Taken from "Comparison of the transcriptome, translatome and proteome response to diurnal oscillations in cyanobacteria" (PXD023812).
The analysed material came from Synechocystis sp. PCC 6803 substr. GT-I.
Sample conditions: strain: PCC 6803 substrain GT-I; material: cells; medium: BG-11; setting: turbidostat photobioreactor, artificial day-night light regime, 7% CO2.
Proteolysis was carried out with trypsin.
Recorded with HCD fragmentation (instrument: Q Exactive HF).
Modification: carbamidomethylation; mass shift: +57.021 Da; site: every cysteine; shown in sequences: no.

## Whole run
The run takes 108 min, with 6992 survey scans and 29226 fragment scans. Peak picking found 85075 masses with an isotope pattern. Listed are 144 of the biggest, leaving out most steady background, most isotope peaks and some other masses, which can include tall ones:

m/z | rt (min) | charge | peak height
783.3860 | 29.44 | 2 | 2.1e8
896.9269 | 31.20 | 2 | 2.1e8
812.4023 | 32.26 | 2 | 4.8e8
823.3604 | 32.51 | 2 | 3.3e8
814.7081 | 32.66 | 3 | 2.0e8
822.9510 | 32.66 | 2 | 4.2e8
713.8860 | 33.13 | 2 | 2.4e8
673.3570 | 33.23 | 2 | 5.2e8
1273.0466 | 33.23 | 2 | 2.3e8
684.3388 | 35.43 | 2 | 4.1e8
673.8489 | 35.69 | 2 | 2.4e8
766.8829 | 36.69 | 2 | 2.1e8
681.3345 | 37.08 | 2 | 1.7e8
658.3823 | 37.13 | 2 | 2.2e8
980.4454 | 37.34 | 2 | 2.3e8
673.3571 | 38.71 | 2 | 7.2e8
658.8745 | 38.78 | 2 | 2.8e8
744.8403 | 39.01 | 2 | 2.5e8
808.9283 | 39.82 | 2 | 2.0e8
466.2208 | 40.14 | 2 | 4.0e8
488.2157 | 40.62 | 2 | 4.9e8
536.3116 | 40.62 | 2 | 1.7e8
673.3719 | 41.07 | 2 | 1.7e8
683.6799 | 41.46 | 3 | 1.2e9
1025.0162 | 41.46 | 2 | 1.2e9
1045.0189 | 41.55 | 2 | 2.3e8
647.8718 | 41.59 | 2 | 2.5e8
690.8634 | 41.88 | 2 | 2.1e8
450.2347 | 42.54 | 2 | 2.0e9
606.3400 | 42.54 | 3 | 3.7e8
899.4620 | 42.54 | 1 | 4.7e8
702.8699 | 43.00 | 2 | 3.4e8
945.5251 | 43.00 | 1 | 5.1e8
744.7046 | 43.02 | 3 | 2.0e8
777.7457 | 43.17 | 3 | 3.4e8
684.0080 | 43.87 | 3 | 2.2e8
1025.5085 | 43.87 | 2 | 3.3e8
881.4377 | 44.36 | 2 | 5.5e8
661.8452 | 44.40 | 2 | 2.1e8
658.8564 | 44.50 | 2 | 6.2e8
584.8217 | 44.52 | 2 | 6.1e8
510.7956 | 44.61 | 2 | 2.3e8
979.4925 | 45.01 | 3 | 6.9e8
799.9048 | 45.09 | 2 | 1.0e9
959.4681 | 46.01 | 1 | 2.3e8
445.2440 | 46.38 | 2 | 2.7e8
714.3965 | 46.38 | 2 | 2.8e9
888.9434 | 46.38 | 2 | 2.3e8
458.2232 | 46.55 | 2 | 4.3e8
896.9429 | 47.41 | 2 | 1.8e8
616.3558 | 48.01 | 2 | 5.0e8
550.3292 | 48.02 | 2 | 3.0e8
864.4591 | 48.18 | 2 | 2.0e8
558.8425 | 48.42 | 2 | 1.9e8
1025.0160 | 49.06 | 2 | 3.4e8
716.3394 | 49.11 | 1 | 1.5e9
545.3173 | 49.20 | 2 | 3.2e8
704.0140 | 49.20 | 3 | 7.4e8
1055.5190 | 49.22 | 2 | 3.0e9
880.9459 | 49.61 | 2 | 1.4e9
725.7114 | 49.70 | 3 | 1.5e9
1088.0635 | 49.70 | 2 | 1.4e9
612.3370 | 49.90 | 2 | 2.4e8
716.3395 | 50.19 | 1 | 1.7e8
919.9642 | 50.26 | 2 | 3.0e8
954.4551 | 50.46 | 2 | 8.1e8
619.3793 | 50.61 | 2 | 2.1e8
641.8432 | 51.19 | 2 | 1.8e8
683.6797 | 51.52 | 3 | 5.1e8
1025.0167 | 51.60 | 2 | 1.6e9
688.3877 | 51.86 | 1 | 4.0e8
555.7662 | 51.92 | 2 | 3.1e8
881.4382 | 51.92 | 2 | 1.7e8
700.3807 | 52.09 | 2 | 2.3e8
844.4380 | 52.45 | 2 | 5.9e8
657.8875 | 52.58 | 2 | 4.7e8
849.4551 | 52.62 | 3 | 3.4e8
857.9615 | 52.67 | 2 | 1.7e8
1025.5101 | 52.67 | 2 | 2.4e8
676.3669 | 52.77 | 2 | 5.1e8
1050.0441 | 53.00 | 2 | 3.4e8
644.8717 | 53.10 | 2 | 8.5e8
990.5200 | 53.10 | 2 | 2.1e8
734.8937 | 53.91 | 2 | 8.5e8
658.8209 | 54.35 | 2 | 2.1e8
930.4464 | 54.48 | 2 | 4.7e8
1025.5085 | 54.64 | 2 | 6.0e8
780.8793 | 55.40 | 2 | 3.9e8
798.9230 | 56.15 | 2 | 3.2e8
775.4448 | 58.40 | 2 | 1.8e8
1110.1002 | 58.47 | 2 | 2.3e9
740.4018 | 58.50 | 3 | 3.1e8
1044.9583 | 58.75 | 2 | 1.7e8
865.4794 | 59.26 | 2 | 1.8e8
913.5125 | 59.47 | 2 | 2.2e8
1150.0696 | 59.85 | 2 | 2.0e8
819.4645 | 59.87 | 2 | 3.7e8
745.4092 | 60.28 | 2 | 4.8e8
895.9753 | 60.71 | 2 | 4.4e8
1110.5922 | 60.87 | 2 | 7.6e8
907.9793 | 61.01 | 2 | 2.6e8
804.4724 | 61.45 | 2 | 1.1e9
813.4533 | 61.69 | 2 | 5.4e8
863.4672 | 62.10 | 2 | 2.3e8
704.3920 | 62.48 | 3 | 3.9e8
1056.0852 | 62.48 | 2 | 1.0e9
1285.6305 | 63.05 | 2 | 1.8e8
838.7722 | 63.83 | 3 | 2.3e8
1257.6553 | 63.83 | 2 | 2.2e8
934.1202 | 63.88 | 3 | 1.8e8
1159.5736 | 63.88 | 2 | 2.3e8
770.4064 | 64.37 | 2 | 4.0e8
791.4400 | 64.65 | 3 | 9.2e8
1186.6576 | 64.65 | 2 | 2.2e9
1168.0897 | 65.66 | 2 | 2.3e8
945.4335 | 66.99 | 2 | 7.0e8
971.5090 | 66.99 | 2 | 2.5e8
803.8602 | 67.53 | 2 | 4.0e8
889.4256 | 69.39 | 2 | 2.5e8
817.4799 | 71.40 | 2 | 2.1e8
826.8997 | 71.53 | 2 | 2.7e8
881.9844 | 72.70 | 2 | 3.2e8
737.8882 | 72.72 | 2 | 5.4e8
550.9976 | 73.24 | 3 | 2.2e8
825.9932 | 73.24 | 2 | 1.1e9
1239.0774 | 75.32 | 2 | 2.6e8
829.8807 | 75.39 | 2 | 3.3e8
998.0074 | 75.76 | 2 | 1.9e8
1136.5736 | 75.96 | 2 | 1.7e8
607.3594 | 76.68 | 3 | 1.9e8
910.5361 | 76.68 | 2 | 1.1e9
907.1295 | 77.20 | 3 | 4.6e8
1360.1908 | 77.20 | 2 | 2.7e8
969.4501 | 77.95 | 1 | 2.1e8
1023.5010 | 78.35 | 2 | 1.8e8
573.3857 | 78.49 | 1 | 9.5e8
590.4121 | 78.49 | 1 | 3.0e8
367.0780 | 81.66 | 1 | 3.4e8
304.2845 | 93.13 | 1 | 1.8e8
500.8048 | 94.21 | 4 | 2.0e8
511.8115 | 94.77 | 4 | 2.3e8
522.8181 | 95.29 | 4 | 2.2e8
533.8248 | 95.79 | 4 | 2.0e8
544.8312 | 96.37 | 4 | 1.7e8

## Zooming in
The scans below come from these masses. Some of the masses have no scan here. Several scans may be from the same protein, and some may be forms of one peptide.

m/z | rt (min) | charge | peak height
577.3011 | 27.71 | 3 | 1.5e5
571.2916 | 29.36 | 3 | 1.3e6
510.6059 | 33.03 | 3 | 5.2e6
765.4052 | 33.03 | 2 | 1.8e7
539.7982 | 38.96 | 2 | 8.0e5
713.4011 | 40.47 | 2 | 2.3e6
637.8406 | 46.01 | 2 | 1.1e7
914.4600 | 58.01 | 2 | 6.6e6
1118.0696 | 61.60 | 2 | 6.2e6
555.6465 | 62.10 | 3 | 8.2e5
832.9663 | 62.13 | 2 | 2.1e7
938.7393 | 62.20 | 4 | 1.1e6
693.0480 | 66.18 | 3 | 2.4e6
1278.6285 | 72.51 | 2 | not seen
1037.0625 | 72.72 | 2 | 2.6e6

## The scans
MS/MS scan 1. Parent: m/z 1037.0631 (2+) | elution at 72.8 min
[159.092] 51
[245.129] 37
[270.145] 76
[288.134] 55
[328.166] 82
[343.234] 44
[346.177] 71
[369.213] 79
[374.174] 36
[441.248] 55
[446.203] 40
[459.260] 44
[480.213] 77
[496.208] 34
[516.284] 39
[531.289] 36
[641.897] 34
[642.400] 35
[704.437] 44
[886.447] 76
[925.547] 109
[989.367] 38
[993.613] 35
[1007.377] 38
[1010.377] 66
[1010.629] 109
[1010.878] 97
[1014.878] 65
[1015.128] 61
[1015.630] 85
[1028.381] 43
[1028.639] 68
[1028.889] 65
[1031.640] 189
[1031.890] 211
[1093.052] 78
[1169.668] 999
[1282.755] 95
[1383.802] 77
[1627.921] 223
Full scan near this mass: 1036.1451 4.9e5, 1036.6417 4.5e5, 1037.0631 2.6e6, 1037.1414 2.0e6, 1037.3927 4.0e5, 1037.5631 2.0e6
Fragment ions: y5 (531.289) | y9 (925.547) | y11 (1169.668) | y12 (1282.755) | y13 (1383.802) | y15 (1627.921) | b2 (288.134) | b4 (446.203) | b8-H2O (886.447) | internal-PF (245.129) | internal-PTA (270.145) | internal-TPF-H2O (328.166) | internal-TPF (346.177) | internal-PFTI (459.260) | immonium W (159.092)
Proposed sequence: WTGTPFTIPFPALLSPTAR
Conf.: 90%
Other possibilities: none in contention

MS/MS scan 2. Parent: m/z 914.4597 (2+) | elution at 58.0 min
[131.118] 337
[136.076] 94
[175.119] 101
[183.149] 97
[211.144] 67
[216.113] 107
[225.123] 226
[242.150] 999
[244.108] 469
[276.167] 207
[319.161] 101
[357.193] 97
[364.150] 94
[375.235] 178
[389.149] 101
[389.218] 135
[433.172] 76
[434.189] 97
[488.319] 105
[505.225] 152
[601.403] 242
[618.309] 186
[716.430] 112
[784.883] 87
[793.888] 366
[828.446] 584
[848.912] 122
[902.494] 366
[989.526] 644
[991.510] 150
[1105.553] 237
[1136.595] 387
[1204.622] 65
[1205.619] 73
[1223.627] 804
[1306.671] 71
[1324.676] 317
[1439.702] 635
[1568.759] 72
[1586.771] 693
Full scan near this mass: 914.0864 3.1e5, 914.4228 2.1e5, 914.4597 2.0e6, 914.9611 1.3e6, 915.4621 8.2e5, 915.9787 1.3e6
Fragment ions: y1 (175.119) | y2 (276.167) | y3 (375.235) | y4 (488.319) | y5 (601.403) | y6 (716.430) | y8 (902.494) | y9 (989.526) | y10 (1136.595) | y11 (1223.627) | y12 (1324.676) | y13 (1439.702) | y14 (1586.771) | y14^2 (793.888) | b2 (242.150) | b3 (389.218) | y7-NH3 (828.446) | y11-H2O (1205.619) | y12-H2O (1306.671) | y14-H2O (1568.759) | y14-H2O^2 (784.883) | y15-H2O^2 (848.912) | b2-NH3 (225.123) | internal-FN[Deamidated]T (364.150)
Proposed sequence: LQFN[Deamidated]TSFSGEDLLVTR
Conf.: 99%
Other possibilities: none in contention

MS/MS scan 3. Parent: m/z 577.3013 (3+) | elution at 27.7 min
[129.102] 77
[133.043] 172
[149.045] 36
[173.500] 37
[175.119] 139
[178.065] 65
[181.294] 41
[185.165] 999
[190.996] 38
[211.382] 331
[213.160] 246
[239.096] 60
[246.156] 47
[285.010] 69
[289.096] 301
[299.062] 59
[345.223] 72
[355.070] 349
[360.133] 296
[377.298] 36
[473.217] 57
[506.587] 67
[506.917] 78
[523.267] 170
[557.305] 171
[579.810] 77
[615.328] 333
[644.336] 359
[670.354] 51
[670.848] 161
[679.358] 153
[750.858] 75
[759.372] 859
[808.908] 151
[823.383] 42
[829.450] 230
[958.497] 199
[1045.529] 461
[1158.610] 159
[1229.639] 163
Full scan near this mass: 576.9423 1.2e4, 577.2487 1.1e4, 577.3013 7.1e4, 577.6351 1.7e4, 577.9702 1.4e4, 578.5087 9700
Fragment ions: y1 (175.119) | y2 (246.156) | y3 (345.223) | y5 (557.305) | y6 (644.336) | y8 (829.450) | y9 (958.497) | y10 (1045.529) | y10^2 (523.267) | y11 (1158.610) | y11^2 (579.810) | y12 (1229.639) | y12^2 (615.328) | y13^2 (679.358) | y14^2 (759.372) | y14^3 (506.587) | y15^2 (808.908) | b2 (213.160) | y13-H2O^2 (670.354) | y13-NH3^2 (670.848) | y14-NH3^2 (750.858) | a2 (185.165) | internal-CQ (289.096) | internal-CQA (360.133) | internal-CQAL (473.217) | immonium C(cam) (133.043) | y14^3 13C (506.917)
Proposed sequence: LVCQALSEGKSPDVAR
Conf.: 99%
Other possibilities: none in contention

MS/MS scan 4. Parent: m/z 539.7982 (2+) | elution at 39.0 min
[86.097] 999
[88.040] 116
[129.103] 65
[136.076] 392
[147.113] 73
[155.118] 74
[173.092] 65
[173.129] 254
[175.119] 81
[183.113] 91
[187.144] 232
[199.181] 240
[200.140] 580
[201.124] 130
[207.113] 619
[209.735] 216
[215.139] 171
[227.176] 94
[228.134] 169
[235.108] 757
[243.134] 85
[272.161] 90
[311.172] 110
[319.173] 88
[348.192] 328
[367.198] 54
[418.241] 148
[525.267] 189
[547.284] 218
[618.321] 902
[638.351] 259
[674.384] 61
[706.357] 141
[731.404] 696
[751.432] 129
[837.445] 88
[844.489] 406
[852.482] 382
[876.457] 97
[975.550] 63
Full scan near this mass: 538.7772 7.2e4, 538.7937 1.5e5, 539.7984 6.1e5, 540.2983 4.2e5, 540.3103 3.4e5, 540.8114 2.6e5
Fragment ions: y1 (175.119) | y3 (319.173) | y4 (418.241) | y5 (547.284) | y6 (618.321) | y7 (731.404) | y8 (844.489) | b2 (235.108) | b3 (348.192) | a2 (207.113) | internal-LI-CO (199.181) | internal-LI (227.176) | immonium L/I (86.097) | immonium Y (136.076)
Proposed sequence: AYLIAEVGSR
Conf.: 99%
Other possibilities: none in contention

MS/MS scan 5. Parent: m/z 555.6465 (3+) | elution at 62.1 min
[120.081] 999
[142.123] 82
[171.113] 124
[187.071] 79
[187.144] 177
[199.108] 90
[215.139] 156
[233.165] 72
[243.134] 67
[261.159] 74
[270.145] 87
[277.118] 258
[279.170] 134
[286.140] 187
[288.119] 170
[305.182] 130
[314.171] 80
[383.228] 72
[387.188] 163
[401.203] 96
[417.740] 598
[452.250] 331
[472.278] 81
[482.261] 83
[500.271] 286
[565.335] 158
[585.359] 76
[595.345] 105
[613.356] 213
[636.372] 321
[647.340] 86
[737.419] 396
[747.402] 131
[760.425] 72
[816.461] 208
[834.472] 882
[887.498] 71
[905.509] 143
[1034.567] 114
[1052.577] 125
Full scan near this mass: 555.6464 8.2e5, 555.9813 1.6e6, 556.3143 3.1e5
Fragment ions: y3 (305.182) | y4 (452.250) | y5 (565.335) | y6 (636.372) | y7 (737.419) | y8 (834.472) | y8^2 (417.740) | y9 (905.509) | y10 (1052.577) | b2 (215.139) | b4 (401.203) | b5 (500.271) | b6 (613.356) | b7 (760.425) | y8-H2O (816.461) | y9-H2O (887.498) | y10-H2O (1034.567) | b5-H2O (482.261) | b6-H2O (595.345) | a2 (187.144) | a5 (472.278) | a6 (585.359) | internal-PT-CO (171.113) | internal-GE (187.071) | internal-PT (199.108) | internal-IF-CO (233.165) | internal-IF (261.159) | internal-APT (270.145) | internal-GEV (286.140) | internal-TGE (288.119) | internal-PTAI (383.228) | internal-TGEV (387.188) | immonium F (120.081)
Proposed sequence: LTGEVIFAPTAIFGTK
Conf.: 99%
Other possibilities: none in contention

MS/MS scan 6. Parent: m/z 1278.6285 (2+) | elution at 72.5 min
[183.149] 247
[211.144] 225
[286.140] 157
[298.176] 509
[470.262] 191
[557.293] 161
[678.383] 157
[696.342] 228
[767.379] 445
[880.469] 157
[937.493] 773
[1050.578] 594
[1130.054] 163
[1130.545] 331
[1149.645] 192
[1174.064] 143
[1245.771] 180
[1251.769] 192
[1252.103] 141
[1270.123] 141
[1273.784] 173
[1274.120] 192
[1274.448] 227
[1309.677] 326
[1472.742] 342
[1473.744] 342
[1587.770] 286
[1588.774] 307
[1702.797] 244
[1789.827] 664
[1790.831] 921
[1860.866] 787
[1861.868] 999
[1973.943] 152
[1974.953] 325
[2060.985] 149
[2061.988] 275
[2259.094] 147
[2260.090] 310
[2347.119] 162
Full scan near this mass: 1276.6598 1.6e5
Fragment ions: y7 (880.469) | y8 (937.493) | y9 (1050.578) | y10 (1149.645) | y11 (1309.677) | y12 (1472.742) | y13 (1587.770) | y14 (1702.797) | y15 (1789.827) | y16 (1860.866) | y17 (1973.943) | y18 (2060.985) | y20 (2259.094) | y20^2 (1130.054) | b2 (211.144) | b3 (298.176) | b7-H2O (678.383) | a2 (183.149) | p-NH3^2 (1270.123) | internal-SPT (286.140) | internal-PTSLA (470.262) | internal-PTSLAS (557.293) | y12 13C (1473.744) | y13 13C (1588.774) | y15 13C (1790.831) | y16 13C (1861.868) | y17 13C (1974.953) | y18 13C (2061.988) | y20 13C (2260.090)
Proposed sequence: PISPTSLASDDYCVLGLATCFLR
Conf.: 99%
Other possibilities: none in contention

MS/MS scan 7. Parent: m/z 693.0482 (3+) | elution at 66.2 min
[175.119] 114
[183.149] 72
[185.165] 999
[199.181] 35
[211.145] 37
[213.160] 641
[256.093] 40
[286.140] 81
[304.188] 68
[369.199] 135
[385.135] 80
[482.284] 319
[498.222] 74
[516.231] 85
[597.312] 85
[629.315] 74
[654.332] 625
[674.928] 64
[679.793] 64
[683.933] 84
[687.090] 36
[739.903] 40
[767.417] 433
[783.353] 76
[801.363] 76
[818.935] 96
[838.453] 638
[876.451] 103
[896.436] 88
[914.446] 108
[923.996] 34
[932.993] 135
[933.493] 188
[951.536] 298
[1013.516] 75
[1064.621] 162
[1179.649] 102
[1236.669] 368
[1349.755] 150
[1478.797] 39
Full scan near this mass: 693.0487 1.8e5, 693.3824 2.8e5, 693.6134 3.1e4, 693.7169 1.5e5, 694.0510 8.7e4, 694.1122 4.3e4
Fragment ions: y1 (175.119) | y3 (369.199) | y4 (482.284) | y5 (597.312) | y6 (654.332) | y7 (767.417) | y8 (838.453) | y9 (951.536) | y10 (1064.621) | y11 (1179.649) | y12 (1236.669) | y13 (1349.755) | y14 (1478.797) | y14^2 (739.903) | y16^2 (818.935) | y17^2 (876.451) | y18^2 (932.993) | b2 (213.160) | b10 (1013.516) | y18-H2O^2 (923.996) | a2 (185.165) | internal-LDG (286.140) | y18^2 13C (933.493)
Proposed sequence: VILDGTELGDLLALGDIGHR
Conf.: 99%
Other possibilities: none in contention

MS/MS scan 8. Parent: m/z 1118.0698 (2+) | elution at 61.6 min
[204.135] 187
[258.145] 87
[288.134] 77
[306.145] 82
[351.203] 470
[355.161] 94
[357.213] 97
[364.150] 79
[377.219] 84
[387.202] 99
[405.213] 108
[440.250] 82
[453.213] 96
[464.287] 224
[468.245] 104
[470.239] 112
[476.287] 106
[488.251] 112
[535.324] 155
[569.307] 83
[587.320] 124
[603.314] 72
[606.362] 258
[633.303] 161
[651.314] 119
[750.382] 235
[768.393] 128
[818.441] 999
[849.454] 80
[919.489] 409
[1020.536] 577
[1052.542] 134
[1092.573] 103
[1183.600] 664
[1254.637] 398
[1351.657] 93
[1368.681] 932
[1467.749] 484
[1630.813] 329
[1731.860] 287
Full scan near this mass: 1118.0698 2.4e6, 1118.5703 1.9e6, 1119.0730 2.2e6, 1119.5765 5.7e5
Fragment ions: y2 (204.135) | y3 (351.203) | y4 (464.287) | y5 (535.324) | y6 (606.362) | y8 (818.441) | y9 (919.489) | y10 (1020.536) | y11 (1183.600) | y12 (1254.637) | y13 (1368.681) | y14 (1467.749) | y15 (1630.813) | y16 (1731.860) | b4 (357.213) | b7 (768.393) | b10 (1052.542) | y13-NH3 (1351.657) | b6-H2O (587.320) | b7-H2O (750.382) | b8-H2O (849.454) | internal-SLG (258.145) | internal-GFT-H2O (288.134) | internal-GFT (306.145) | internal-PDAA (355.161) | internal-SLGF (405.213) | internal-PDAAI (468.245)
Proposed sequence: VSLGFTYVNAYTTPDAAIFGK
Conf.: 99%
Other possibilities: none in contention

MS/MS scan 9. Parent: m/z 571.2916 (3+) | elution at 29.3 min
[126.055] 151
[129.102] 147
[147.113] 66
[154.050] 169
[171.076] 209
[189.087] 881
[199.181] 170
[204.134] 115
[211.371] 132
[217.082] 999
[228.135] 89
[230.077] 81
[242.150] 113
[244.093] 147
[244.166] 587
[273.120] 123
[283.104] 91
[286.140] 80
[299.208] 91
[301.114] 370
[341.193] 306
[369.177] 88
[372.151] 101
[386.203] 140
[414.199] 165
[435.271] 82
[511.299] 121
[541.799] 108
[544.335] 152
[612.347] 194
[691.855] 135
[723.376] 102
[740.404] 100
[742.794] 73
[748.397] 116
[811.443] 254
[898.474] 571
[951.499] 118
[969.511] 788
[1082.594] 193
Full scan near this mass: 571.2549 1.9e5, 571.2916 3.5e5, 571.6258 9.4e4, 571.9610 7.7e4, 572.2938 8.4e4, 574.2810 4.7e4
Fragment ions: y1 (147.113) | y2 (204.134) | y3 (341.193) | y5 (511.299) | y6 (612.347) | y7 (740.404) | y8 (811.443) | y9 (898.474) | y10 (969.511) | y11 (1082.594) | y11^2 (541.799) | y15^2 (691.855) | y16^2 (748.397) | b2 (217.082) | y1-H2O (129.102) | y7-NH3 (723.376) | y10-H2O (951.499) | b4-H2O (369.177) | a2 (189.087) | internal-GDG (230.077) | internal-GAI (242.150) | internal-DGA (244.093) | internal-IGD (286.140) | internal-GDGA (301.114)
Proposed sequence: SEIGDGAIASAQTGIHGK
Conf.: 99%
Other possibilities: none in contention

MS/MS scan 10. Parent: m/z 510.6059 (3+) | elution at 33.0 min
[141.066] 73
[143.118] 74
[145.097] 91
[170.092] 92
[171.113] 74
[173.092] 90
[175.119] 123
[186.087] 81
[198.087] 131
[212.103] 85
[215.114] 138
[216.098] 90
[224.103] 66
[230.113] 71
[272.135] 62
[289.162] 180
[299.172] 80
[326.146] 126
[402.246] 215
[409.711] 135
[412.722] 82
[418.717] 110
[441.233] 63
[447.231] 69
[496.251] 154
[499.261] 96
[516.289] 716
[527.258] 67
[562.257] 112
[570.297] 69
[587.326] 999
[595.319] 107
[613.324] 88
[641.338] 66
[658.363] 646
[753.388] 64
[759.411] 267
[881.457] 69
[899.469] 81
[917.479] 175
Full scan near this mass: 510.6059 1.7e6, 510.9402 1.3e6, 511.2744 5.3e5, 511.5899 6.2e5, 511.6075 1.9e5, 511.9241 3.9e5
Fragment ions: y1 (175.119) | y2 (289.162) | y3 (402.246) | y4 (516.289) | y5 (587.326) | y6 (658.363) | y7 (759.411) | y9 (917.479) | b3 (216.098) | y2-NH3 (272.135) | y4-NH3 (499.261) | y5-NH3 (570.297) | y6-NH3 (641.338) | y9-H2O (899.469) | b3-H2O (198.087) | b4-H2O (326.146) | b6-H2O (496.251) | b7-H2O (595.319) | b9-H2O (753.388) | internal-GI-CO (143.118) | internal-TA-CO (145.097) | internal-GI (171.113) | internal-TA (173.092) | internal-QG (186.087) | internal-TQ-H2O (212.103) | internal-TQ (230.113) | internal-QGI (299.172)
Proposed sequence: GGTQGIVGTTAANLNR
Conf.: 99%
Other possibilities: none in contention

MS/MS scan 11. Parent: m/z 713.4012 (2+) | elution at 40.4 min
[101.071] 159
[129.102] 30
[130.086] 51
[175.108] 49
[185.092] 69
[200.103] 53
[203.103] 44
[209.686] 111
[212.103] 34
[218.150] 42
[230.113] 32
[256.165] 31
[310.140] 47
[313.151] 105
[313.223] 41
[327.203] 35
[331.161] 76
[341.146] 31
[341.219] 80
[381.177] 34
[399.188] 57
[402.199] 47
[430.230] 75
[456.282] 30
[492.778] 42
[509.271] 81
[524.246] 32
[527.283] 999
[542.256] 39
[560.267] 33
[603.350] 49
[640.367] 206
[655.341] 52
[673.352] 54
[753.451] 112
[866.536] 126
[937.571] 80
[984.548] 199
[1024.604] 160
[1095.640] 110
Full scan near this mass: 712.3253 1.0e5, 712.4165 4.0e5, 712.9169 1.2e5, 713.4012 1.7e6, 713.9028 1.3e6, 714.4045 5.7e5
Fragment ions: y2 (218.150) | y4 (430.230) | y5 (527.283) | y6 (640.367) | y7 (753.451) | y8 (866.536) | y9 (937.571) | y10 (1024.604) | y11 (1095.640) | b2 (203.103) | b3 (331.161) | b4 (402.199) | b6 (560.267) | b7 (673.352) | y1-H2O (129.102) | y1-NH3 (130.086) | y5-H2O (509.271) | y12-H2O^2 (603.350) | b2-H2O (185.092) | b3-H2O (313.151) | b6-H2O (542.256) | b7-H2O (655.341) | a2 (175.108) | internal-QA (200.103) | internal-TQ-H2O (212.103) | internal-TQ (230.113) | internal-PPD (310.140) | internal-PPDA (381.177) | immonium Q (101.071)
Proposed sequence: TTQASALILPPDAK
Conf.: 99%
Other possibilities: none in contention

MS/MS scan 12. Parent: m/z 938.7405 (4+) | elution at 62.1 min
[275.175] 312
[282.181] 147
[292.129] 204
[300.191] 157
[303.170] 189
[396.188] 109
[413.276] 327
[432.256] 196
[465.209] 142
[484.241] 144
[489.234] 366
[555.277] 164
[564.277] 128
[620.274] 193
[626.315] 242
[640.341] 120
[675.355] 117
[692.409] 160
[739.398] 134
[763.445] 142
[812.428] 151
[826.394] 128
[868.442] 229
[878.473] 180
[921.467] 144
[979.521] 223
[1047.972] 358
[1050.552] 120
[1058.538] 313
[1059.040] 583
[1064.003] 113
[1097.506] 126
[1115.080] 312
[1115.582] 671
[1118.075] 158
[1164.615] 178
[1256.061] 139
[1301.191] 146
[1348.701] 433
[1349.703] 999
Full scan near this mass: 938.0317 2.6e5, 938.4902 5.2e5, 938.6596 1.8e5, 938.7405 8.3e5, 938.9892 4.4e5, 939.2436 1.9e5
Fragment ions: y4 (432.256) | y6 (692.409) | y7 (763.445) | y8 (878.473) | y9 (979.521) | y10 (1050.552) | y20^2 (1118.075) | y24^2 (1301.191) | b2 (292.129) | b4-NH3 (489.234)
Proposed sequence: YQLTDNLSITPGVIWISKPEQTTNATDAFIGTVR selected as M+2
Conf.: 85%
Other possibilities: something else 15%

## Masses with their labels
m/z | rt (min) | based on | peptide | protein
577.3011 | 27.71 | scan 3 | LVCQALSEGKSPDVAR | Slr1576 protein (P74609)
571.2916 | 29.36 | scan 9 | SEIGDGAIASAQTGIHGK | lpxD
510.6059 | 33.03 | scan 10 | GGTQGIVGTTAANLNR | Slr1841 protein (P73409)
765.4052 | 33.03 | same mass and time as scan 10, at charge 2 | GGTQGIVGTTAANLNR | Slr1841 protein (P73409)
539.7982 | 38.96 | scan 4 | AYLIAEVGSR | Slr1576 protein (P74609)
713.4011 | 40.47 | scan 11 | TTQASALILPPDAK | lpxD
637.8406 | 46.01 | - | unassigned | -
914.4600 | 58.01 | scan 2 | LQFN[Deamidated]TSFSGEDLLVTR | Slr1841 protein (P73409)
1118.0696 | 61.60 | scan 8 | VSLGFTYVNAYTTPDAAIFGK | Slr1841 protein (P73409)
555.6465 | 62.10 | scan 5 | LTGEVIFAPTAIFGTK | Slr1841 protein (P73409)
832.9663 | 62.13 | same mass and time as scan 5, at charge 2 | LTGEVIFAPTAIFGTK | Slr1841 protein (P73409)
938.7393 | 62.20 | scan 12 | YQLTDNLSITPGVIWISKPEQTTNATDAFIGTVR selected as M+2 | Slr1841 protein (P73409)
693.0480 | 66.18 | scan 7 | VILDGTELGDLLALGDIGHR | Sll1913 protein (P73250)
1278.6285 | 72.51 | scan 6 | PISPTSLASDDYCVLGLATCFLR | Slr1732 protein (P73716)
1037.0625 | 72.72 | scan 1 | WTGTPFTIPFPALLSPTAR | Sll1913 protein (P73250)

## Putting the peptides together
- Scans 1 and 7: 2 peptides of Sll1913 protein (sll1913, P73250). These scans cover residues 148-167 and 387-405 of its 599 residues.
- Scans 2, 5, 8, 10 and 12: 5 peptides of Slr1841 protein (slr1841, P73409). These scans cover residues 172-187, 207-222, 417-453 and 592-625 of its 630 residues.
- Scans 3 and 4: 2 peptides of Slr1576 protein (slr1576, P74609). These scans cover residues 47-62 and 67-76 of its 106 residues.
- Scans 9 and 11: 2 peptides of UDP-3-O-acylglucosamine N-acyltransferase (lpxD, Q55612). These scans cover residues 57-70 and 286-303 of its 344 residues.